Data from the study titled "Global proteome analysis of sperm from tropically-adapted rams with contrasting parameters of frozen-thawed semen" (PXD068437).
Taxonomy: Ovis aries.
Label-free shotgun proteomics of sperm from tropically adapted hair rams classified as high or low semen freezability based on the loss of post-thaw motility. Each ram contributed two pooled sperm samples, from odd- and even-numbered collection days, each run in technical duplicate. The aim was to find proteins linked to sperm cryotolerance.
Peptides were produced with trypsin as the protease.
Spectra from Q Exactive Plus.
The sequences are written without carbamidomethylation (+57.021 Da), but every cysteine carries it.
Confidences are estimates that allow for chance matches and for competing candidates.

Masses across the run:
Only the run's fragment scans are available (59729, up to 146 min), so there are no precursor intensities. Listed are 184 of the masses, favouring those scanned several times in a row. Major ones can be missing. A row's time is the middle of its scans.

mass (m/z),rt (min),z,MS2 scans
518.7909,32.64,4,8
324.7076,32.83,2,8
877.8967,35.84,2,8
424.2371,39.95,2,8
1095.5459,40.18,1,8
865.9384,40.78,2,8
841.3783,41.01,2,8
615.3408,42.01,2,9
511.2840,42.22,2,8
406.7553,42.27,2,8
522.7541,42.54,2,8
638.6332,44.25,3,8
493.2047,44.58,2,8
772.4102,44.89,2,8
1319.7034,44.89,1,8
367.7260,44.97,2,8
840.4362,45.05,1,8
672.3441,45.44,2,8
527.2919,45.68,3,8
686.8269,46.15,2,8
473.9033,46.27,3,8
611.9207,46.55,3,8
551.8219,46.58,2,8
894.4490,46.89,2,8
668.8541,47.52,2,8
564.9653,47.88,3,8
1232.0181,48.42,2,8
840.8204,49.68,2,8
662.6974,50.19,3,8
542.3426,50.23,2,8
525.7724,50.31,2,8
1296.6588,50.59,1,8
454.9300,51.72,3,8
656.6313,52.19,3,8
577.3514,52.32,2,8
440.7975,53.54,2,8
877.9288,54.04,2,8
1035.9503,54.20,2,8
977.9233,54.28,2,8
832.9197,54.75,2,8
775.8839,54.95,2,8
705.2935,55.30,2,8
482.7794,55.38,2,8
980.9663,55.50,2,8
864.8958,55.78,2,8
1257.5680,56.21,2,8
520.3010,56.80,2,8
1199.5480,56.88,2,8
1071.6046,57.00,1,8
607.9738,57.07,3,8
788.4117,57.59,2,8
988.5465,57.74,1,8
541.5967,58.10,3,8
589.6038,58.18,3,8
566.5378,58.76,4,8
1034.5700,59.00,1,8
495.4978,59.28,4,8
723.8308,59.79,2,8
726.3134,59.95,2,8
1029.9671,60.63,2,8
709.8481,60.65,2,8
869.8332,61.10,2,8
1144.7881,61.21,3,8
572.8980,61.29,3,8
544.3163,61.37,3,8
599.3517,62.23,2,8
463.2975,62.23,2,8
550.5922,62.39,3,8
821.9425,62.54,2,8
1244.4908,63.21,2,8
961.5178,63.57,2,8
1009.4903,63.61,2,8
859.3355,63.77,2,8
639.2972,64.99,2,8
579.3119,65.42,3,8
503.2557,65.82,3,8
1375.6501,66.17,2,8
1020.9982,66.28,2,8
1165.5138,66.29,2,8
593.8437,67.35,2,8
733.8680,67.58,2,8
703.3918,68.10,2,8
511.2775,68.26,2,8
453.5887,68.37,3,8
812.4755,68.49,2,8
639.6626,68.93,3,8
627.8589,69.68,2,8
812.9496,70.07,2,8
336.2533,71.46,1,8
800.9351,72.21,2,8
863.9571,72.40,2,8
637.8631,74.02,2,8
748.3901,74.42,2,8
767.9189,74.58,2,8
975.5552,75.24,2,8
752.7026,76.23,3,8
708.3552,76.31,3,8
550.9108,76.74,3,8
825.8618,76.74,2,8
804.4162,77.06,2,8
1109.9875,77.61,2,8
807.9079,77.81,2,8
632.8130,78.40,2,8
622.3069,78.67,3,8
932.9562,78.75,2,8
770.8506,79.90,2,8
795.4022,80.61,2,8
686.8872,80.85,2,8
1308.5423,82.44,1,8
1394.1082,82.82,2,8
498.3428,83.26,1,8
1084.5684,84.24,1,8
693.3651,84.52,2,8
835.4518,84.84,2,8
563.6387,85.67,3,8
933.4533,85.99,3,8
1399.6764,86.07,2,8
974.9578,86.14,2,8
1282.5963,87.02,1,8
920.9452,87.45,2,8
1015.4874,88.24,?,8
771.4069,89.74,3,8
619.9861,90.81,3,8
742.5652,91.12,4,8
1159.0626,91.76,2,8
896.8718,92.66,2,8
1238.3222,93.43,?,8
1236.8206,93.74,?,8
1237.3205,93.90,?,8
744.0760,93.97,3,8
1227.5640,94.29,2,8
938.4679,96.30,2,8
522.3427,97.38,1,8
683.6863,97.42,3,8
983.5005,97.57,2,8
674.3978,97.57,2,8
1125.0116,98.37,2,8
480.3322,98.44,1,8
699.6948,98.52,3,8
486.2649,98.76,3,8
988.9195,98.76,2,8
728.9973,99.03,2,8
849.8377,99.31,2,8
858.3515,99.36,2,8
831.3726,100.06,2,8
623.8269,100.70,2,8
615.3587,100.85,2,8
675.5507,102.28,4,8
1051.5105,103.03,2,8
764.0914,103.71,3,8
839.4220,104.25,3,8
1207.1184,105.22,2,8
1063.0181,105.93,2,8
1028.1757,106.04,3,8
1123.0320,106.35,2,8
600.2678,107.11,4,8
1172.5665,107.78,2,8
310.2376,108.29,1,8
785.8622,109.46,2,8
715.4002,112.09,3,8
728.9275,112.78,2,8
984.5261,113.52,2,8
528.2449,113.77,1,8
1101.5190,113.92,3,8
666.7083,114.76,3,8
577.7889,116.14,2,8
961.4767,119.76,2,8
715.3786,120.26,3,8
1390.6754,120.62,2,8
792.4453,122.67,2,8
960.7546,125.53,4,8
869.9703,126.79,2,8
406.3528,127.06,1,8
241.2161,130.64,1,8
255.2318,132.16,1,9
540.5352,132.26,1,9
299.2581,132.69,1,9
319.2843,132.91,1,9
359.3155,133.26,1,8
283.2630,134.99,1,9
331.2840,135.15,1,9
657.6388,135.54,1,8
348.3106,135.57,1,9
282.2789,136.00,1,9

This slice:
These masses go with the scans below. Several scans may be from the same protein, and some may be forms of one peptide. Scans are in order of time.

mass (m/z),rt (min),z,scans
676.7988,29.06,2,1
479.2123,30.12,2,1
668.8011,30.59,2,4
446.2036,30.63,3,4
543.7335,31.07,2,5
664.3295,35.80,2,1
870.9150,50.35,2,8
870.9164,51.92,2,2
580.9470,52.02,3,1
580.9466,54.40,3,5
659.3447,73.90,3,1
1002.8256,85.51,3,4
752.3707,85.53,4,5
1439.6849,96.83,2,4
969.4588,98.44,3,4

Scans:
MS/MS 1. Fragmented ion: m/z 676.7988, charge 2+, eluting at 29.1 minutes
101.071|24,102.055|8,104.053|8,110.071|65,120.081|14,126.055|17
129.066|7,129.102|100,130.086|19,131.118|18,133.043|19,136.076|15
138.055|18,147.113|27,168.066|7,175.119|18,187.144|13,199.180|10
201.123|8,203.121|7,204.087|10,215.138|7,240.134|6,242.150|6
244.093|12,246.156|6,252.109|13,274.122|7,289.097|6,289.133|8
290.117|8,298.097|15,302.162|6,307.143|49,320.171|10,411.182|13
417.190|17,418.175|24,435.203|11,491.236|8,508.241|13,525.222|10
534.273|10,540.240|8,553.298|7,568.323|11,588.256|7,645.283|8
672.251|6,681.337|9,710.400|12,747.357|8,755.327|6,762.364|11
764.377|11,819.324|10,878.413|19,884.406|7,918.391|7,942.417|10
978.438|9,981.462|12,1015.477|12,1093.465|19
Peaks accounted for: 147.11 y1 +K, 307.14 y2 +C, 435.20 y3 +Q, 534.27 y4 +V, 681.34 y5 +F, 942.42 y7 +NM[Oxidation], 540.24 y8(2+) +H, 274.12 b2 +IC, 411.18 b3 +H, 525.22 b4 +N, 672.25 b5 +M[Oxidation], 819.32 b6 +F, 918.39 b7 +V, 129.10 y1-18, 130.09 y1-17, 289.13 y2-18, 290.12 y2-17, 417.19 y3-18, 418.18 y3-17, 764.38 y6-64, 878.41 y7-64, 1015.48 y8-64, 508.24 y8-64(2+), 755.33 b6-64, 101.07 immonium Q, 104.05 immonium M, 110.07 immonium H, 120.08 immonium F, 133.04 immonium C(cam)
Suggested sequence: ICHNM[Oxidation]FVQCK [99%]

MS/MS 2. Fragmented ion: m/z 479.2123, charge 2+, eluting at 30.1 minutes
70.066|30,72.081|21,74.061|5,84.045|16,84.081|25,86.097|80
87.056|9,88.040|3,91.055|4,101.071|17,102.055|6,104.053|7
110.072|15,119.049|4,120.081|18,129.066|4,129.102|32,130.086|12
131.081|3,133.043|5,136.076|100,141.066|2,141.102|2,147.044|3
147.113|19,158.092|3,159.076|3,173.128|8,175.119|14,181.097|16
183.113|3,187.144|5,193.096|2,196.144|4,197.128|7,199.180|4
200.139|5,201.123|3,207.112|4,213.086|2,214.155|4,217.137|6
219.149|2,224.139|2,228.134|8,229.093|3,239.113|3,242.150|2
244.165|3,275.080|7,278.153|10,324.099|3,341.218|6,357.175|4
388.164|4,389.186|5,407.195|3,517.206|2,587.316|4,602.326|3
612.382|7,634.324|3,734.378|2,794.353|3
Peaks accounted for: 147.11 y1 +K, 278.15 y2 +M, 407.20 y3 +E, 634.32 y5 +NL, 794.35 y6 +C, 324.10 b2 +YC, 129.10 y1-18, 130.09 y1-17, 389.19 y3-18, 357.18 NLE internal, 388.16 CNL internal, 517.21 CNLE internal, 84.05 immonium E-18, 84.08 immonium K-17, 86.10 immonium L/I, 87.06 immonium N, 102.06 immonium E, 104.05 immonium M, 133.04 immonium C(cam), 136.08 immonium Y
Suggested sequence: YCNLEMK [65%]

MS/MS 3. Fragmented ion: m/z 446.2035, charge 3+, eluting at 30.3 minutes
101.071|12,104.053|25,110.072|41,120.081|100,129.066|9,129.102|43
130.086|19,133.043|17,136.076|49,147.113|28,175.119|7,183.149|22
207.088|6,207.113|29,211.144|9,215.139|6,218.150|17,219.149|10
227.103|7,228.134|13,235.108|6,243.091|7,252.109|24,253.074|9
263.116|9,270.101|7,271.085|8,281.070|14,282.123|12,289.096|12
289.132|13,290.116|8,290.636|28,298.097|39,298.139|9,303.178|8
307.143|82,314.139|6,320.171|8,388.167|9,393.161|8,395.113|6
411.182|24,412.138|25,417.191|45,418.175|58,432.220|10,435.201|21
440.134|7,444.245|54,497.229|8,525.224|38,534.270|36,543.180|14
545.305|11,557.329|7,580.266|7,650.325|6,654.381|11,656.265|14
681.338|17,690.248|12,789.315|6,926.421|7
Compared with scan 1, the neutral mass is about 15.99 Da lighter. Recurring here: that scan's b3, b4, y1, y2, y3, y4 and y5. Shifted by that mass: that scan's b5 to 656.27, y7 to 926.42.
Peaks accounted for: 147.11 y1 +K, 307.14 y2 +C, 435.20 y3 +Q, 534.27 y4 +V, 681.34 y5 +F, 926.42 y7 +NM, 411.18 b3 +ICH, 525.22 b4 +N, 263.12 b4(2+), 656.27 b5 +M, 129.10 y1-18, 130.09 y1-17, 289.13 y2-18, 290.12 y2-17, 417.19 y3-18, 418.18 y3-17, 393.16 b6-18(2+), 497.23 a4, 228.13 VQ internal, 252.11 HN internal, 270.10 CH-28 internal, 289.10 QC internal, 298.10 CH internal, 388.17 VQC internal, 412.14 CHN internal, 543.18 CHNM internal, 101.07 immonium Q, 104.05 immonium M, 110.07 immonium H, 120.08 immonium F, 133.04 immonium C(cam)
Suggested sequence: ICHNMFVQCK [99%]

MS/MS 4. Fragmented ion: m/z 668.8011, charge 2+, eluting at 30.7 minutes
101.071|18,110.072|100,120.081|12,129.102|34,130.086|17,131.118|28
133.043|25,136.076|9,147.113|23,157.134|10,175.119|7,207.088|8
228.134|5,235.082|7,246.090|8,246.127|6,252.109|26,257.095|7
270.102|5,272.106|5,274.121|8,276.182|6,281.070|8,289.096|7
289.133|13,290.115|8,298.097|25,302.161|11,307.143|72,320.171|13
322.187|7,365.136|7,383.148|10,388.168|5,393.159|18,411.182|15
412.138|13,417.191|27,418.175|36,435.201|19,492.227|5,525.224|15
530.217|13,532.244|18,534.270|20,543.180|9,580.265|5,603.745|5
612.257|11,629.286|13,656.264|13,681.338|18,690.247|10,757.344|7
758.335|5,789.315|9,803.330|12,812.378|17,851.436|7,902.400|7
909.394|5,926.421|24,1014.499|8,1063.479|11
The same neutral mass as scan 3, in a different charge state and at about the same time. Shared peaks include scan 3's b4, b5, y1, y2, y3, y4, y5 and y7.
Peaks accounted for: 147.11 y1 +K, 307.14 y2 +C, 435.20 y3 +Q, 534.27 y4 +V, 681.34 y5 +F, 812.38 y6 +M, 926.42 y7 +N, 1063.48 y8 +H, 532.24 y8(2+), 612.26 y9(2+) +C, 274.12 b2 +IC, 411.18 b3 +H, 525.22 b4 +N, 656.26 b5 +M, 803.33 b6 +F, 902.40 b7 +V, 129.10 y1-18, 130.09 y1-17, 289.13 y2-18, 290.12 y2-17, 417.19 y3-18, 418.18 y3-17, 909.39 y7-17, 603.75 y9-17(2+), 246.13 a2, 228.13 VQ internal, 246.09 NM internal, 252.11 HN internal, 270.10 CH-28 internal, 289.10 QC internal, 298.10 CH internal, 383.15 HNM internal, 393.16 NMF internal, 412.14 CHN internal, 492.23 NMFV internal, 530.22 HNMF internal, 543.18 CHNM internal, 101.07 immonium Q, 110.07 immonium H, 120.08 immonium F, 133.04 immonium C(cam)
Suggested sequence: ICHNMFVQCK [99%]

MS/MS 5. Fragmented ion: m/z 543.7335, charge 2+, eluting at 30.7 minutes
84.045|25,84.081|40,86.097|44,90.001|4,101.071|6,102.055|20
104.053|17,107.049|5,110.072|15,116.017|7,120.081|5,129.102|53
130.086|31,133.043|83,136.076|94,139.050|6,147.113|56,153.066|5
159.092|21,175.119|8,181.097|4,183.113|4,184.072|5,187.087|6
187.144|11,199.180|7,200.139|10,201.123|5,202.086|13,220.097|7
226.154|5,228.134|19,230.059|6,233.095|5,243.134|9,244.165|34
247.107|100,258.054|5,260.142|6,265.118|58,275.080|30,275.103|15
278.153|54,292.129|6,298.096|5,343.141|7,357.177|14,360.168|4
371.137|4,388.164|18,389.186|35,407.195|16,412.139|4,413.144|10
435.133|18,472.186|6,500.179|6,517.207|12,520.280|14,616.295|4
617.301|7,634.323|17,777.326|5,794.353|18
Peaks accounted for: 147.11 y1 +K, 278.15 y2 +M, 407.20 y3 +E, 520.28 y4 +L, 634.32 y5 +N, 794.35 y6 +C, 129.10 y1-18, 130.09 y1-17, 260.14 y2-18, 389.19 y3-18, 617.30 y5-17, 777.33 y6-17, 275.10 b2-18, 435.13 b3-18, 102.06 a1, 265.12 a2, 200.14 NL-28 internal, 228.13 NL internal, 243.13 LE internal, 275.08 CN internal, 357.18 NLE internal, 388.16 CNL internal, 517.21 CNLE internal, 84.05 immonium E-18, 84.08 immonium K-17, 86.10 immonium L/I, 104.05 immonium M, 133.04 immonium C(cam), 136.08 immonium Y
Suggested sequence: EYCNLEMK [99%]

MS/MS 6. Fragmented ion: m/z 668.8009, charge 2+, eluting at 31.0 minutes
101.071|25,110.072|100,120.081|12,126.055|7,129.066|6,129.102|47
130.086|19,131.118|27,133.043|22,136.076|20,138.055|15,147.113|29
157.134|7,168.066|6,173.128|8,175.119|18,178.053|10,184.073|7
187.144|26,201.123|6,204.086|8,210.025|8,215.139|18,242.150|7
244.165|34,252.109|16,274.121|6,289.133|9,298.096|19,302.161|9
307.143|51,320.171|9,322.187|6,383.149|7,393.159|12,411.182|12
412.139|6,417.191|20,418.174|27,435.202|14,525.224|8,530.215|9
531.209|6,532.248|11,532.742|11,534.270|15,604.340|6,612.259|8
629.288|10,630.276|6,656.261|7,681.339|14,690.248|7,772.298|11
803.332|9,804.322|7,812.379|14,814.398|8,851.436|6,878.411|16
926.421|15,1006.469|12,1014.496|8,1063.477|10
The same precursor as scan 4 and at about the same time. Shared peaks include that scan's y3, y4, y5, y6, y7, y8, y8(2+) and y9(2+).
Peaks accounted for: 147.11 y1 +K, 307.14 y2 +C, 435.20 y3 +Q, 534.27 y4 +V, 681.34 y5 +F, 812.38 y6 +M, 926.42 y7 +N, 1063.48 y8 +H, 532.25 y8(2+), 612.26 y9(2+) +C, 274.12 b2 +IC, 411.18 b3 +H, 525.22 b4 +N, 656.26 b5 +M, 803.33 b6 +F, 129.10 y1-18, 130.09 y1-17, 289.13 y2-18, 417.19 y3-18, 418.17 y3-17, 252.11 HN internal, 298.10 CH internal, 383.15 HNM internal, 393.16 NMF internal, 412.14 CHN internal, 530.22 HNMF internal, 101.07 immonium Q, 110.07 immonium H, 120.08 immonium F, 133.04 immonium C(cam)
Suggested sequence: ICHNMFVQCK [99%]

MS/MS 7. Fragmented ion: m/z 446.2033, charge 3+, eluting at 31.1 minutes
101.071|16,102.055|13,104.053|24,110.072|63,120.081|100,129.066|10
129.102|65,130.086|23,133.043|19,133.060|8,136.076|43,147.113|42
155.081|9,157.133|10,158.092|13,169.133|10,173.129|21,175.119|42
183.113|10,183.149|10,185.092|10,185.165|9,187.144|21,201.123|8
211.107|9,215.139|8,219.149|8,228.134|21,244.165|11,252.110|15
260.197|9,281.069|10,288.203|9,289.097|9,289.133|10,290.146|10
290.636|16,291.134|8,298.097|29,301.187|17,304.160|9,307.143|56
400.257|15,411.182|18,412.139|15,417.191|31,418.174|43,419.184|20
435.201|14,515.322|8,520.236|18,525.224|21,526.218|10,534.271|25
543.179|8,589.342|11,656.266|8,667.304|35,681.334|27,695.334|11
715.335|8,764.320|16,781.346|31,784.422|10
Same neutral mass as scan 4, at another charge and at about the same time. Shared peaks include scan 4's b3, b4, b5, y1, y2, y3, y4 and y5.
Peaks accounted for: 147.11 y1 +K, 307.14 y2 +C, 435.20 y3 +Q, 534.27 y4 +V, 681.33 y5 +F, 411.18 b3 +ICH, 525.22 b4 +N, 656.27 b5 +M, 129.10 y1-18, 130.09 y1-17, 289.13 y2-18, 417.19 y3-18, 418.17 y3-17, 412.14 CHN internal, 543.18 CHNM internal, 101.07 immonium Q, 104.05 immonium M, 110.07 immonium H, 120.08 immonium F, 133.04 immonium C(cam)
Suggested sequence: ICHNMFVQCK [99%]

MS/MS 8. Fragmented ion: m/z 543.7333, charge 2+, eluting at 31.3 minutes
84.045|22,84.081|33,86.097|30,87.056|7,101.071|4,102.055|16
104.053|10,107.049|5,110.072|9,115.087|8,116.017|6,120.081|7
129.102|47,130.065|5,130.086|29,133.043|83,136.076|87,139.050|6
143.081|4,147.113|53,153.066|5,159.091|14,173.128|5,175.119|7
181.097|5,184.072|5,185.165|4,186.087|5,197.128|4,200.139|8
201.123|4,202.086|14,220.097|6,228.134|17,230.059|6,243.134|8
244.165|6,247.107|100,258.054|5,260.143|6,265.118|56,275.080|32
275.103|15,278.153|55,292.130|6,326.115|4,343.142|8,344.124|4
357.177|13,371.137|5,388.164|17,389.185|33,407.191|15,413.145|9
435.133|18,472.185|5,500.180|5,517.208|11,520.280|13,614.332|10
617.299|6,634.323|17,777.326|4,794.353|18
Same precursor as scan 5. The peaks in common include scan 5's y1, y2, y4, y5 and y6.
Peaks accounted for: 147.11 y1 +K, 278.15 y2 +M, 520.28 y4 +LE, 634.32 y5 +N, 794.35 y6 +C, 129.10 y1-18, 130.09 y1-17, 260.14 y2-18, 389.19 y3-18, 617.30 y5-17, 777.33 y6-17, 275.10 b2-18, 435.13 b3-18, 102.06 a1, 265.12 a2, 200.14 NL-28 internal, 228.13 NL internal, 243.13 LE internal, 275.08 CN internal, 357.18 NLE internal, 388.16 CNL internal, 517.21 CNLE internal, 84.05 immonium E-18, 84.08 immonium K-17, 86.10 immonium L/I, 87.06 immonium N, 104.05 immonium M, 133.04 immonium C(cam), 136.08 immonium Y
Suggested sequence: EYCNLEMK [99%]

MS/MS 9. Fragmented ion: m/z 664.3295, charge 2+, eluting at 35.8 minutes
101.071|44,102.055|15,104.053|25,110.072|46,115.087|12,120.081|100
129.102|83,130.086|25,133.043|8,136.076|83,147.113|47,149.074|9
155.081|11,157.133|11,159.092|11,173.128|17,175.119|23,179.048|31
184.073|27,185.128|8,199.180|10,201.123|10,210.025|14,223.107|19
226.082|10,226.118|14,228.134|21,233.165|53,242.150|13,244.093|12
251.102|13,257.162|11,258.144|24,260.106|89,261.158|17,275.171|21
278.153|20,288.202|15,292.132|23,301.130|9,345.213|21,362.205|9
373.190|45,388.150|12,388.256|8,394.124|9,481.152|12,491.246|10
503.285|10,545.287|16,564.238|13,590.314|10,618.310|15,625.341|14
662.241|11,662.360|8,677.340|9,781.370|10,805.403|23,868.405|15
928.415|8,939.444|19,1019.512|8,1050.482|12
Peaks accounted for: 147.11 y1 +K, 275.17 y2 +Q, 388.26 y3 +I, 503.29 y4 +D, 618.31 y5 +D, 781.37 y6 +Y, 868.41 y7 +S, 939.44 y8 +A, 261.16 b2 +FL, 129.10 y1-18, 130.09 y1-17, 257.16 y2-18, 258.14 y2-17, 1050.48 y9-17, 233.17 a2, 394.12 YDD internal, 101.07 immonium Q, 120.08 immonium F, 136.08 immonium Y
Suggested sequence: FLQASYDDIQK [99%]

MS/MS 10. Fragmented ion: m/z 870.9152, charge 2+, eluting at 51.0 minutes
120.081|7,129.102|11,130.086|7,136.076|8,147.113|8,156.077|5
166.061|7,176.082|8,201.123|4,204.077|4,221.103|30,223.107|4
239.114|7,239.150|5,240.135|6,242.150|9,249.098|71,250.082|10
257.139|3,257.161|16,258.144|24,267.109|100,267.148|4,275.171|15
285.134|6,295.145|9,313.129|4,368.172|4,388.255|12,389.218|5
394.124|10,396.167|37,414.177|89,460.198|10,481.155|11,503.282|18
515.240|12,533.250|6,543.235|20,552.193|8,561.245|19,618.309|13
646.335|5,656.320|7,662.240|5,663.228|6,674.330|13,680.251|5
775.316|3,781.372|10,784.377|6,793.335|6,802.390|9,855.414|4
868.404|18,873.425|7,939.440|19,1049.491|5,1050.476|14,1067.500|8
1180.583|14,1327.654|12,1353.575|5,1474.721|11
Against scan 9, the neutral mass is about 413.17 Da heavier. The peaks in common include that scan's y1, y2, y3, y4, y5, y6, y7 and y8. Moved by the same mass: that scan's b2 to 674.33 (b5 here).
Peaks accounted for: 147.11 y1 +K, 275.17 y2 +Q, 388.26 y3 +I, 503.28 y4 +D, 618.31 y5 +D, 781.37 y6 +Y, 868.40 y7 +S, 939.44 y8 +A, 1067.50 y9 +Q, 1180.58 y10 +L, 1327.65 y11 +F, 1474.72 y12 +F, 267.11 b2 +EH, 414.18 b3 +F, 561.25 b4 +F, 674.33 b5 +L, 802.39 b6 +Q, 873.43 b7 +A, 1353.58 b11, 129.10 y1-18, 130.09 y1-17, 257.16 y2-18, 258.14 y2-17, 1049.49 y9-18, 1050.48 y9-17, 249.10 b2-18, 396.17 b3-18, 543.24 b4-18, 656.32 b5-18, 784.38 b6-18, 855.41 b7-18, 239.11 a2, 533.25 a4, 646.34 a5, 242.15 LQ internal, 257.14 HF-28 internal, 267.15 FF-28 internal, 285.13 HF internal, 295.15 FF internal, 389.22 FLQ internal, 394.12 YDD internal, 481.16 SYDD internal, 120.08 immonium F, 136.08 immonium Y
Suggested sequence: EHFFLQASYDDIQK [99%]

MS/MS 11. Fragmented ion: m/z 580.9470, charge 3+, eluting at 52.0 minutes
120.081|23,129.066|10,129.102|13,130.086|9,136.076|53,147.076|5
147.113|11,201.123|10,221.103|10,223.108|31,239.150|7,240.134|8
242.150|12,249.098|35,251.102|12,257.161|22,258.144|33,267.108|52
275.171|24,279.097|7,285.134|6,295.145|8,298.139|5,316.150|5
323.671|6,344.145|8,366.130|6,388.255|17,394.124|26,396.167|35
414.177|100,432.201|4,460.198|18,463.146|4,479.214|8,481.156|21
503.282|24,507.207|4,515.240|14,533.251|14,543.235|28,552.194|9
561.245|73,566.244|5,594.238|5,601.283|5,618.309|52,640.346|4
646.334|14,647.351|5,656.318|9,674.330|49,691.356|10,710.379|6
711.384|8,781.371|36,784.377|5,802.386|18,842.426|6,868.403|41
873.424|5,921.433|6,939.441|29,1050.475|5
Same neutral mass as scan 10, in a different charge state. Shared peaks include scan 10's y1, y2, y3, y4, y5, y6, y7 and y8.
Peaks accounted for: 147.11 y1 +K, 275.17 y2 +Q, 388.26 y3 +I, 503.28 y4 +D, 618.31 y5 +D, 781.37 y6 +Y, 868.40 y7 +S, 939.44 y8 +A, 267.11 b2 +EH, 414.18 b3 +F, 561.25 b4 +F, 674.33 b5 +L, 802.39 b6 +Q, 873.42 b7 +A, 129.10 y1-18, 130.09 y1-17, 257.16 y2-18, 258.14 y2-17, 601.28 y5-17, 921.43 y8-18, 1050.48 y9-17, 249.10 b2-18, 396.17 b3-18, 543.24 b4-18, 656.32 b5-18, 784.38 b6-18, 533.25 a4, 646.33 a5, 223.11 SY-28 internal, 242.15 LQ internal, 251.10 SY internal, 279.10 YD internal, 285.13 HF internal, 295.15 FF internal, 344.15 DDI internal, 366.13 SYD internal, 394.12 YDD internal, 432.20 HFF internal, 481.16 SYDD internal, 507.21 YDDI internal, 120.08 immonium F, 136.08 immonium Y
Suggested sequence: EHFFLQASYDDIQK [99%]

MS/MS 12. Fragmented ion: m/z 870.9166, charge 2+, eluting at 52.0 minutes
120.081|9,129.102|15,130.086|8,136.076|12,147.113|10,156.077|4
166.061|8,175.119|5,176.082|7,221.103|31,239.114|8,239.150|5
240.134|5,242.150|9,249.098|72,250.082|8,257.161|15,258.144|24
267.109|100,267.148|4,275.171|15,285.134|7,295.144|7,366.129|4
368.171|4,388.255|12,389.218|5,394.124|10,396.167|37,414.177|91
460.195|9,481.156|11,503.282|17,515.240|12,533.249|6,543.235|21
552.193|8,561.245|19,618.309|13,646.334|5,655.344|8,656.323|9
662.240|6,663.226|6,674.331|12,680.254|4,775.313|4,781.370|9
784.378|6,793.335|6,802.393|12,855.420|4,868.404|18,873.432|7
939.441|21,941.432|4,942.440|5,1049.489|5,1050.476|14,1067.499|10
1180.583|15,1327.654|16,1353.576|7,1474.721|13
The same neutral mass as scan 11, at another charge and at about the same time. The peaks in common include that scan's y1, y2, y3, y4, y5, y6, y7 and y8.
Peaks accounted for: 147.11 y1 +K, 275.17 y2 +Q, 388.26 y3 +I, 503.28 y4 +D, 618.31 y5 +D, 781.37 y6 +Y, 868.40 y7 +S, 939.44 y8 +A, 1067.50 y9 +Q, 1180.58 y10 +L, 1327.65 y11 +F, 1474.72 y12 +F, 267.11 b2 +EH, 414.18 b3 +F, 561.25 b4 +F, 674.33 b5 +L, 802.39 b6 +Q, 873.43 b7 +A, 1353.58 b11, 129.10 y1-18, 130.09 y1-17, 257.16 y2-18, 258.14 y2-17, 1049.49 y9-18, 1050.48 y9-17, 249.10 b2-18, 396.17 b3-18, 543.24 b4-18, 656.32 b5-18, 784.38 b6-18, 855.42 b7-18, 942.44 b8-18, 239.11 a2, 533.25 a4, 646.33 a5, 242.15 LQ internal, 267.15 FF-28 internal, 285.13 HF internal, 295.14 FF internal, 366.13 SYD internal, 389.22 FLQ internal, 394.12 YDD internal, 481.16 SYDD internal, 120.08 immonium F, 136.08 immonium Y
Suggested sequence: EHFFLQASYDDIQK [99%]

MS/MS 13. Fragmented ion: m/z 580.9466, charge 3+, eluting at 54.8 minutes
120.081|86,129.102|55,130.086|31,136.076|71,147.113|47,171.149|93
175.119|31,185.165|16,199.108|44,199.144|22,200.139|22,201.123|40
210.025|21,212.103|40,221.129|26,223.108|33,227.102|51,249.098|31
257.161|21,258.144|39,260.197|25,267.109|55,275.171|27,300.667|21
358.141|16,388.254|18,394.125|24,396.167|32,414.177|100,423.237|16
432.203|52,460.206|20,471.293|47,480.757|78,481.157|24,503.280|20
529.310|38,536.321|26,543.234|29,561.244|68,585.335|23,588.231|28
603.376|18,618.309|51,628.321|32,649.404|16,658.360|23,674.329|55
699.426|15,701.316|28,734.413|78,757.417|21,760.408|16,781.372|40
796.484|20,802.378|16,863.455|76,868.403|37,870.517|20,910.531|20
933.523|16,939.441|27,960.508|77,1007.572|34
Same neutral mass as scan 12, at another charge, but 3 min later. Recurring here: that scan's y1, y2, y3, y4, y5, y6, y7 and y8.
Peaks accounted for: 147.11 y1 +K, 275.17 y2 +Q, 388.25 y3 +I, 503.28 y4 +D, 618.31 y5 +D, 781.37 y6 +Y, 868.40 y7 +S, 939.44 y8 +A, 267.11 b2 +EH, 414.18 b3 +F, 561.24 b4 +F, 674.33 b5 +L, 129.10 y1-18, 130.09 y1-17, 257.16 y2-18, 258.14 y2-17, 249.10 b2-18, 396.17 b3-18, 543.23 b4-18, 394.13 YDD internal, 432.20 HFF internal, 481.16 SYDD internal, 120.08 immonium F, 136.08 immonium Y
Suggested sequence: EHFFLQASYDDIQK [99%]

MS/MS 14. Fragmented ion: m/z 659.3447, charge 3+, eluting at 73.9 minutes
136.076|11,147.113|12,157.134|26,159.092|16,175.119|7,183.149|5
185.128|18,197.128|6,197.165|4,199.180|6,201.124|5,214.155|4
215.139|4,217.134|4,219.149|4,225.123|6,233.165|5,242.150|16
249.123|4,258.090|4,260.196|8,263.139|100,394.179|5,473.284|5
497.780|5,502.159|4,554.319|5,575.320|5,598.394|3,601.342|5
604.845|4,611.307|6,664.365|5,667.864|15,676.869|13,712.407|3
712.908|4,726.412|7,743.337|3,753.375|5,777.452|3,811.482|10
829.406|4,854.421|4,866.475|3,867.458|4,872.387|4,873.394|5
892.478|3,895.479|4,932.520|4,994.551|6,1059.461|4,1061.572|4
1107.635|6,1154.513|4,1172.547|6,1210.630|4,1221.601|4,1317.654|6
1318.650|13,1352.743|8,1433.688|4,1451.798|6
Peaks accounted for: 263.14 y2 +PF, 394.18 y3 +M, 598.39 b6, 895.48 b8 +HC, 994.55 b9 +V, 497.78 b9(2+), 1107.64 b10 +L, 554.32 b10(2+), 604.85 b11(2+) +T, 1352.74 b13 +SG, 676.87 b13(2+), 1451.80 b14 +V, 726.41 b14(2+), 667.86 b13-18(2+)
Suggested sequence: KIISGVHCVLTSGVMMPF [99%]

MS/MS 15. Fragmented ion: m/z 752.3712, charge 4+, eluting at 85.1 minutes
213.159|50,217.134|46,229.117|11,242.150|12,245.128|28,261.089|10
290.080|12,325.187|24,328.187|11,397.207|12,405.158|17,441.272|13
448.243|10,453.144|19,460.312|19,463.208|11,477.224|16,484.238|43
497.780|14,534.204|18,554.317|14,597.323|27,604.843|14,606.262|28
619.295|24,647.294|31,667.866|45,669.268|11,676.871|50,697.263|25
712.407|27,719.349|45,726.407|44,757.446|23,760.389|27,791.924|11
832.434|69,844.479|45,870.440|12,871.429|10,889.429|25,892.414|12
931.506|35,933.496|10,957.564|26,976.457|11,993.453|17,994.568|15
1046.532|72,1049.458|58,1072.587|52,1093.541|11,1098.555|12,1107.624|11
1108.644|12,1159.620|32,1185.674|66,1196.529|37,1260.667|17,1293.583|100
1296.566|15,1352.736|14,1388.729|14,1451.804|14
Against scan 14, this peptide measures about 1030.44 Da heavier. Shared peaks include scan 14's b9(2+), b10, b10(2+), b11(2+), b13, b13(2+), b14 and b14(2+). Moved by the same mass: scan 14's y2 to 1293.58 (y10 here).
Peaks accounted for: 397.21 y3 +SYK, 484.24 y4 +S, 597.32 y5 +I, 760.39 y6 +Y, 889.43 y7 +E, 1049.46 y8 +C, 1196.53 y9 +F, 1293.58 y10 +P, 647.29 y10(2+), 448.24 b8(2+), 497.78 b9(2+) +V, 1107.62 b10 +L, 554.32 b10(2+), 604.84 b11(2+) +T, 1352.74 b13 +SG, 676.87 b13(2+), 1451.80 b14 +V, 726.41 b14(2+), 791.92 b15(2+) +M, 871.43 y7-18, 667.87 b13-18(2+), 405.16 PFC internal, 453.14 CEY internal, 534.20 PFCE internal, 697.26 PFCEY internal
Suggested sequence: KIISGVHCVLTSGVMMPFCEYISSYK [99%]

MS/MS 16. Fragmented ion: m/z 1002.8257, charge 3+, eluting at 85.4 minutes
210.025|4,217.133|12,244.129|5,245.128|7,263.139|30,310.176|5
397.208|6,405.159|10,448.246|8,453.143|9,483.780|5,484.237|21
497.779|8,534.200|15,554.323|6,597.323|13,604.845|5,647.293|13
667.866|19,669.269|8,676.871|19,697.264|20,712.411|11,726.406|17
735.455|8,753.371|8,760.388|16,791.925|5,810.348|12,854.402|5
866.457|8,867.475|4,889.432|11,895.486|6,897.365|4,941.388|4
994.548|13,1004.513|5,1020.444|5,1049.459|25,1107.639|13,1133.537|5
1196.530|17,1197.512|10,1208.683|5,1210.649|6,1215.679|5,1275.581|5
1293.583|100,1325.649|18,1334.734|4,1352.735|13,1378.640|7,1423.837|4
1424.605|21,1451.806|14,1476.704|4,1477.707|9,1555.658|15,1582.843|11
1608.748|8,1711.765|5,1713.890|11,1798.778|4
Same neutral mass as scan 15, in a different charge state and at about the same time. The peaks in common include scan 15's y4, y5, y6, y7, y8, y9, y10 and y10(2+).
Peaks accounted for: 310.18 y2 +YK, 397.21 y3 +S, 484.24 y4 +S, 597.32 y5 +I, 760.39 y6 +Y, 889.43 y7 +E, 1049.46 y8 +C, 1196.53 y9 +F, 1293.58 y10 +P, 647.29 y10(2+), 1555.66 y12 +MM, 1711.77 y14 +GV, 1798.78 y15 +S, 735.46 b7, 895.49 b8 +C, 448.25 b8(2+), 994.55 b9 +V, 497.78 b9(2+), 1107.64 b10 +L, 554.32 b10(2+), 1208.68 b11 +T, 604.85 b11(2+), 1352.74 b13 +SG, 676.87 b13(2+), 1451.81 b14 +V, 726.41 b14(2+), 1582.84 b15 +M, 791.93 b15(2+), 1713.89 b16 +M, 1275.58 y10-18, 1334.73 b13-18, 667.87 b13-18(2+), 217.13 PF-28 internal, 244.13 SGV internal, 245.13 PF internal, 405.16 PFC internal, 453.14 CEY internal, 534.20 PFCE internal, 697.26 PFCEY internal, 810.35 PFCEYI internal
Suggested sequence: KIISGVHCVLTSGVMMPFCEYISSYK [99%]

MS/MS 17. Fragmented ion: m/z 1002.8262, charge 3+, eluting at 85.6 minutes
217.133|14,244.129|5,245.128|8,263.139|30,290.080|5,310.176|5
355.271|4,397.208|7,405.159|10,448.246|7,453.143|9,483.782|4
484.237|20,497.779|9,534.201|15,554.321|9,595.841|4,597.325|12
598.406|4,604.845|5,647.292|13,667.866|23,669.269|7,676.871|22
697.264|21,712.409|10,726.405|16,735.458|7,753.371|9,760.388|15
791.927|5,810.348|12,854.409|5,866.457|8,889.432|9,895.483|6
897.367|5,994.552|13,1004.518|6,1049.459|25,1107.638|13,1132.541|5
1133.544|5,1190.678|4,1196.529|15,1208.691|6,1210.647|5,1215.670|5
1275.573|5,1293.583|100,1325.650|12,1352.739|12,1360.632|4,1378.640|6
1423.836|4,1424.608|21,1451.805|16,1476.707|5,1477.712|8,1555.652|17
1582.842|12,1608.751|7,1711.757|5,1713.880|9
The same neutral mass as scan 15, at another charge. The peaks in common include that scan's y4, y5, y6, y7, y8, y9, y10 and y10(2+).
Peaks accounted for: 310.18 y2 +YK, 397.21 y3 +S, 484.24 y4 +S, 597.33 y5 +I, 760.39 y6 +Y, 889.43 y7 +E, 1049.46 y8 +C, 1196.53 y9 +F, 1293.58 y10 +P, 647.29 y10(2+), 1555.65 y12 +MM, 1711.76 y14 +GV, 355.27 b3 +KII, 735.46 b7, 895.48 b8 +C, 448.25 b8(2+), 994.55 b9 +V, 497.78 b9(2+), 1107.64 b10 +L, 554.32 b10(2+), 1208.69 b11 +T, 604.85 b11(2+), 1352.74 b13 +SG, 676.87 b13(2+), 1451.81 b14 +V, 726.41 b14(2+), 1582.84 b15 +M, 791.93 b15(2+), 1713.88 b16 +M, 1275.57 y10-18, 1190.68 b11-18, 595.84 b11-18(2+), 667.87 b13-18(2+), 217.13 PF-28 internal, 244.13 SGV internal, 245.13 PF internal, 290.08 CE internal, 405.16 PFC internal, 453.14 CEY internal, 534.20 PFCE internal, 697.26 PFCEY internal, 810.35 PFCEYI internal
Suggested sequence: KIISGVHCVLTSGVMMPFCEYISSYK [99%]

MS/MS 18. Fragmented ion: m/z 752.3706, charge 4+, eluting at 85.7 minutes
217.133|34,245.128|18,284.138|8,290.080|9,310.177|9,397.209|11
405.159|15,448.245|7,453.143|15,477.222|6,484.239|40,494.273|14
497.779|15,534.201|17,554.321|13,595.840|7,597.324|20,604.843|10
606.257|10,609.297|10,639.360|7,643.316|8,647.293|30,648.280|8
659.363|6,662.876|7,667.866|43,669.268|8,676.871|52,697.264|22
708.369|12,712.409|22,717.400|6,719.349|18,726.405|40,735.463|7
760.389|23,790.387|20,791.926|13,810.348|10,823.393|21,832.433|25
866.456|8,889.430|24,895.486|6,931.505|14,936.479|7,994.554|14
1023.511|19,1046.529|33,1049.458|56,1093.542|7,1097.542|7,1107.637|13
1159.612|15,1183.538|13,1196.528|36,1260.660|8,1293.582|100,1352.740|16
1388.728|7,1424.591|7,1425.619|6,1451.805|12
Same neutral mass as scan 16, in a different charge state and at about the same time. The peaks in common include scan 16's y4, y5, y6, y7, y8, y9, y10 and y10(2+).
Peaks accounted for: 310.18 y2 +YK, 397.21 y3 +S, 484.24 y4 +S, 597.32 y5 +I, 760.39 y6 +Y, 889.43 y7 +E, 1049.46 y8 +C, 1196.53 y9 +F, 1293.58 y10 +P, 647.29 y10(2+), 895.49 b8, 448.25 b8(2+), 994.55 b9 +V, 497.78 b9(2+), 1107.64 b10 +L, 554.32 b10(2+), 604.84 b11(2+) +T, 1352.74 b13 +SG, 676.87 b13(2+), 1451.81 b14 +V, 726.41 b14(2+), 791.93 b15(2+) +M, 595.84 b11-18(2+), 639.36 b12-18(2+), 667.87 b13-18(2+), 717.40 b14-18(2+), 217.13 PF-28 internal, 245.13 PF internal, 290.08 CE internal, 405.16 PFC internal, 453.14 CEY internal, 534.20 PFCE internal, 697.26 PFCEY internal, 810.35 PFCEYI internal
Suggested sequence: KIISGVHCVLTSGVMMPFCEYISSYK [99%]

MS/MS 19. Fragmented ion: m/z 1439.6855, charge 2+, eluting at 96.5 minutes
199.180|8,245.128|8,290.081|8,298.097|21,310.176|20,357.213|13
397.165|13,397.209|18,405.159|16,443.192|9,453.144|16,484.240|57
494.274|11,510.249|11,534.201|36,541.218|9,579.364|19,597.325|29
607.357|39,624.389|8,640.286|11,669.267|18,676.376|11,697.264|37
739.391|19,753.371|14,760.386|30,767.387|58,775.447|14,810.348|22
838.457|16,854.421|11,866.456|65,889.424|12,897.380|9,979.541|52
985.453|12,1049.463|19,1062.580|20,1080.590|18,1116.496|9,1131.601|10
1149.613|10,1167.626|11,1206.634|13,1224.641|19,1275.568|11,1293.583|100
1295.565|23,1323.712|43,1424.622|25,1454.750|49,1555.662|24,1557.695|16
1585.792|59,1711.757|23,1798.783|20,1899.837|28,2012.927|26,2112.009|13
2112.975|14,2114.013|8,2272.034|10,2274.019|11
Compared with scan 18, this peptide measures about 128.10 Da lighter. Recurring here: scan 18's y2, y3, y4, y5, y6, y7, y8 and y10. Moved by the same mass: that scan's b8 to 767.39 (b7 here), b9 to 866.46 (b8 here), b10 to 979.54 (b9 here), b13 to 1224.64 (b12 here), b14 to 1323.71 (b13 here).
Peaks accounted for: 310.18 y2 +YK, 397.21 y3 +S, 484.24 y4 +S, 597.33 y5 +I, 760.39 y6 +Y, 889.42 y7 +E, 1049.46 y8 +C, 1293.58 y10 +PF, 1424.62 y11 +M, 1555.66 y12 +M, 1711.76 y14 +GV, 1798.78 y15 +S, 1899.84 y16 +T, 2012.93 y17 +L, 2272.03 y19 +CV, 607.36 b6, 767.39 b7 +C, 866.46 b8 +V, 979.54 b9 +L, 1080.59 b10 +T, 1167.63 b11 +S, 1224.64 b12 +G, 1323.71 b13 +V, 1454.75 b14 +M, 1585.79 b15 +M, 1275.57 y10-18, 1062.58 b10-18, 1149.61 b11-18, 1206.63 b12-18, 199.18 a2, 579.36 a6, 739.39 a7, 838.46 a8, 245.13 PF internal, 290.08 CE internal, 298.10 HC internal, 357.21 ISGV internal, 397.17 VHC internal, 405.16 PFC internal, 453.14 CEY internal, 510.25 HCVL internal, 534.20 PFCE internal, 697.26 PFCEY internal, 810.35 PFCEYI internal
Suggested sequence: IISGVHCVLTSGVMMPFCEYISSYK [99%]

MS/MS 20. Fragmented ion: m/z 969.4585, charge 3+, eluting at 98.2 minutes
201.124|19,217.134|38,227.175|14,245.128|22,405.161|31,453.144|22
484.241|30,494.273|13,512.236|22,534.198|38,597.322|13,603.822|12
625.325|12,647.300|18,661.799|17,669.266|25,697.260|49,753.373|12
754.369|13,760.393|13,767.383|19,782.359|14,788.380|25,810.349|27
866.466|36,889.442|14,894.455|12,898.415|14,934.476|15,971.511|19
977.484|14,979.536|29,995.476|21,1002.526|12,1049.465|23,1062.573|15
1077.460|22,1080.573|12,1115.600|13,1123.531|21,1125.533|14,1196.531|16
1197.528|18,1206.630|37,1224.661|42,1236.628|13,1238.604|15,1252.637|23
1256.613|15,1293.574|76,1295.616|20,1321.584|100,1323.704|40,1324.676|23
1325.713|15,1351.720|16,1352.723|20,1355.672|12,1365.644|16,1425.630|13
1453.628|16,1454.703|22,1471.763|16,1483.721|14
Peaks accounted for: no assignments
Suggested sequence: none found

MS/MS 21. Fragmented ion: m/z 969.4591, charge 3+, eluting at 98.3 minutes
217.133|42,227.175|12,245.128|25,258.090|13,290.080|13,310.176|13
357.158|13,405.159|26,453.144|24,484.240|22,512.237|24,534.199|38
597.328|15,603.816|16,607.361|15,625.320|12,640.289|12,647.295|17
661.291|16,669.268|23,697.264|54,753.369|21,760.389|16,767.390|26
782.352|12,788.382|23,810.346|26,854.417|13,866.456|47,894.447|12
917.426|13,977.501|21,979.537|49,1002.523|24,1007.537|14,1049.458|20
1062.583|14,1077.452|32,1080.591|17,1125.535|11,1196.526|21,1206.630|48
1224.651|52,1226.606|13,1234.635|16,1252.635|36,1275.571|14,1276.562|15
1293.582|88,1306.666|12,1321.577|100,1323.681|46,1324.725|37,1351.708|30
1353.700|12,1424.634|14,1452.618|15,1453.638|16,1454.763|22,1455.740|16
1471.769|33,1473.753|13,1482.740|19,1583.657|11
Peaks accounted for: 310.18 y2 +YK, 484.24 y4 +SS, 597.33 y5 +I, 760.39 y6 +Y, 1049.46 y8 +CE, 1196.53 y9 +F, 1293.58 y10 +P, 647.30 y10(2+), 1424.63 y11 +M, 227.18 b2 +II, 607.36 b6, 767.39 b7 +C, 866.46 b8 +V, 979.54 b9 +L, 1080.59 b10 +T, 1252.64 b12 +S[Formyl]G, 1351.71 b13 +V, 1482.74 b14 +M, 1275.57 y10-18, 1276.56 y10-17, 1062.58 b10-18, 1234.64 b12-18, 405.16 PFC internal, 453.14 CEY internal, 534.20 PFCE internal, 697.26 PFCEY internal, 810.35 PFCEYI internal
Suggested sequence: IISGVHCVLTS[Formyl]GVMMPFCEYISSYK [45%]; else IISGVHCVLTSGVMMPFCEYIS[Formyl]SYK [20%]; else IISGVHCVLTSGVMMPFCEYISS[Formyl]YK [20%]
The doubt is over which residue is modified.

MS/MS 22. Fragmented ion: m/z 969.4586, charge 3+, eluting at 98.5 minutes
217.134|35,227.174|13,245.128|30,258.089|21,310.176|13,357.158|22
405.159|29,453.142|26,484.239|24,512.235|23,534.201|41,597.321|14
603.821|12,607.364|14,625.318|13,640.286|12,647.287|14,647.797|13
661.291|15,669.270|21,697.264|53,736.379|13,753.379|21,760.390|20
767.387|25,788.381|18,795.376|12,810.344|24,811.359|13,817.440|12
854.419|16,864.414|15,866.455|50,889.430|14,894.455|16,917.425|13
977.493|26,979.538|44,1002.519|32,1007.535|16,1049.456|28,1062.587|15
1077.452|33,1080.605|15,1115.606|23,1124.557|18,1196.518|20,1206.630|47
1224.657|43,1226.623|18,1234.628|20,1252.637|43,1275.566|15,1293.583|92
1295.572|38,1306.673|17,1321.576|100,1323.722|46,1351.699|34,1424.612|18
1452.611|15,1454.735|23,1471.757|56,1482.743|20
Peaks accounted for: no assignments
Suggested sequence: none found

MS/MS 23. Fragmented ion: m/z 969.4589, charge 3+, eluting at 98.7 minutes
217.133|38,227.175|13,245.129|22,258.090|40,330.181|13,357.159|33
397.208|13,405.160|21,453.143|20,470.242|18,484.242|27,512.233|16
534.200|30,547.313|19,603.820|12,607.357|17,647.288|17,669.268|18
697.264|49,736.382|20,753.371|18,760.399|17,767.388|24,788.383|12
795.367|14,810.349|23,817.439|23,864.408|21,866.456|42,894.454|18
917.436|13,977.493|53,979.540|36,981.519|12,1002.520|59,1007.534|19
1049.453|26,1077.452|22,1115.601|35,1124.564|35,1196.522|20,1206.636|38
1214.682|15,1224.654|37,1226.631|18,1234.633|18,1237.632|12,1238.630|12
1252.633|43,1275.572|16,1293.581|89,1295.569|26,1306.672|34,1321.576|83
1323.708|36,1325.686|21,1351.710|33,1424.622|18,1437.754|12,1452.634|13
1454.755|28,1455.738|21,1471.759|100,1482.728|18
Peaks accounted for: 397.21 y3 +SYK, 512.23 y4 +S[Formyl], 788.38 y6 +YI, 1077.45 y8 +CE, 1321.58 y10 +PF, 227.18 b2 +II, 607.36 b6, 767.39 b7 +C, 866.46 b8 +V, 979.54 b9 +L, 1323.71 b13, 1454.76 b14 +M, 1206.64 b12-18, 603.82 b12-18(2+), 405.16 PFC internal, 453.14 CEY internal, 534.20 PFCE internal, 697.26 PFCEY internal, 810.35 PFCEYI internal
Suggested sequence: IISGVHCVLTSGVMMPFCEYIS[Formyl]SYK [45%]; else IISGVHCVLTS[Formyl]GVMMPFCEYISSYK [20%]; else IISGVHCVLT[Formyl]SGVMMPFCEYISSYK [10%]
The doubt is over which residue is modified.

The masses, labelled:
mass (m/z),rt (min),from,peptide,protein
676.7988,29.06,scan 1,ICHNM[Oxidation]FVQCK,Inactive ribonuclease-like protein 9 (A0A836D054)
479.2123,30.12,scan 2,YCNLEMK (uncertain),"Inactive ribonuclease-like protein 9 (A0A836D054), if the peptide is right"
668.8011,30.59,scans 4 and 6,ICHNMFVQCK,Inactive ribonuclease-like protein 9 (A0A836D054)
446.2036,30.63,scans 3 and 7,ICHNMFVQCK,Inactive ribonuclease-like protein 9 (A0A836D054)
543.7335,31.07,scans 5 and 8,EYCNLEMK,Inactive ribonuclease-like protein 9 (A0A836D054)
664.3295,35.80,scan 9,FLQASYDDIQK,Inactive ribonuclease-like protein 9 (A0A836D054)
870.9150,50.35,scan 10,EHFFLQASYDDIQK,Inactive ribonuclease-like protein 9 (A0A836D054)
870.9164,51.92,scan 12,EHFFLQASYDDIQK,Inactive ribonuclease-like protein 9 (A0A836D054)
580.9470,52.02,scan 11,EHFFLQASYDDIQK,Inactive ribonuclease-like protein 9 (A0A836D054)
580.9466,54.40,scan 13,EHFFLQASYDDIQK,Inactive ribonuclease-like protein 9 (A0A836D054)
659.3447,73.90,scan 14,KIISGVHCVLTSGVMMPF,Inactive ribonuclease-like protein 9 (A0A836D054)
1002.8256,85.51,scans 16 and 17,KIISGVHCVLTSGVMMPFCEYISSYK,Inactive ribonuclease-like protein 9 (A0A836D054)
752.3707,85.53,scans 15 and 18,KIISGVHCVLTSGVMMPFCEYISSYK,Inactive ribonuclease-like protein 9 (A0A836D054)
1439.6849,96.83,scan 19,IISGVHCVLTSGVMMPFCEYISSYK,Inactive ribonuclease-like protein 9 (A0A836D054)
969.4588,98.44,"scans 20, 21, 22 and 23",IISGVHCVLTSGVMMPFCEYIS[Formyl]SYK (only a guess),"Inactive ribonuclease-like protein 9 (A0A836D054), if the peptide is right"

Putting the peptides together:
- Scans 1, 3, 4, 5, 6, 7, 8, 9, 10, 11, 12, 13, 14, 15, 16, 17, 18, 19 and 21: 7 peptides of Inactive ribonuclease-like protein 9 (JEQ12_017984, A0A836D054). These scans cover residues 369-376, 389-412 and 423-448 of its 476 residues. Scans 2 and 23 may belong here too.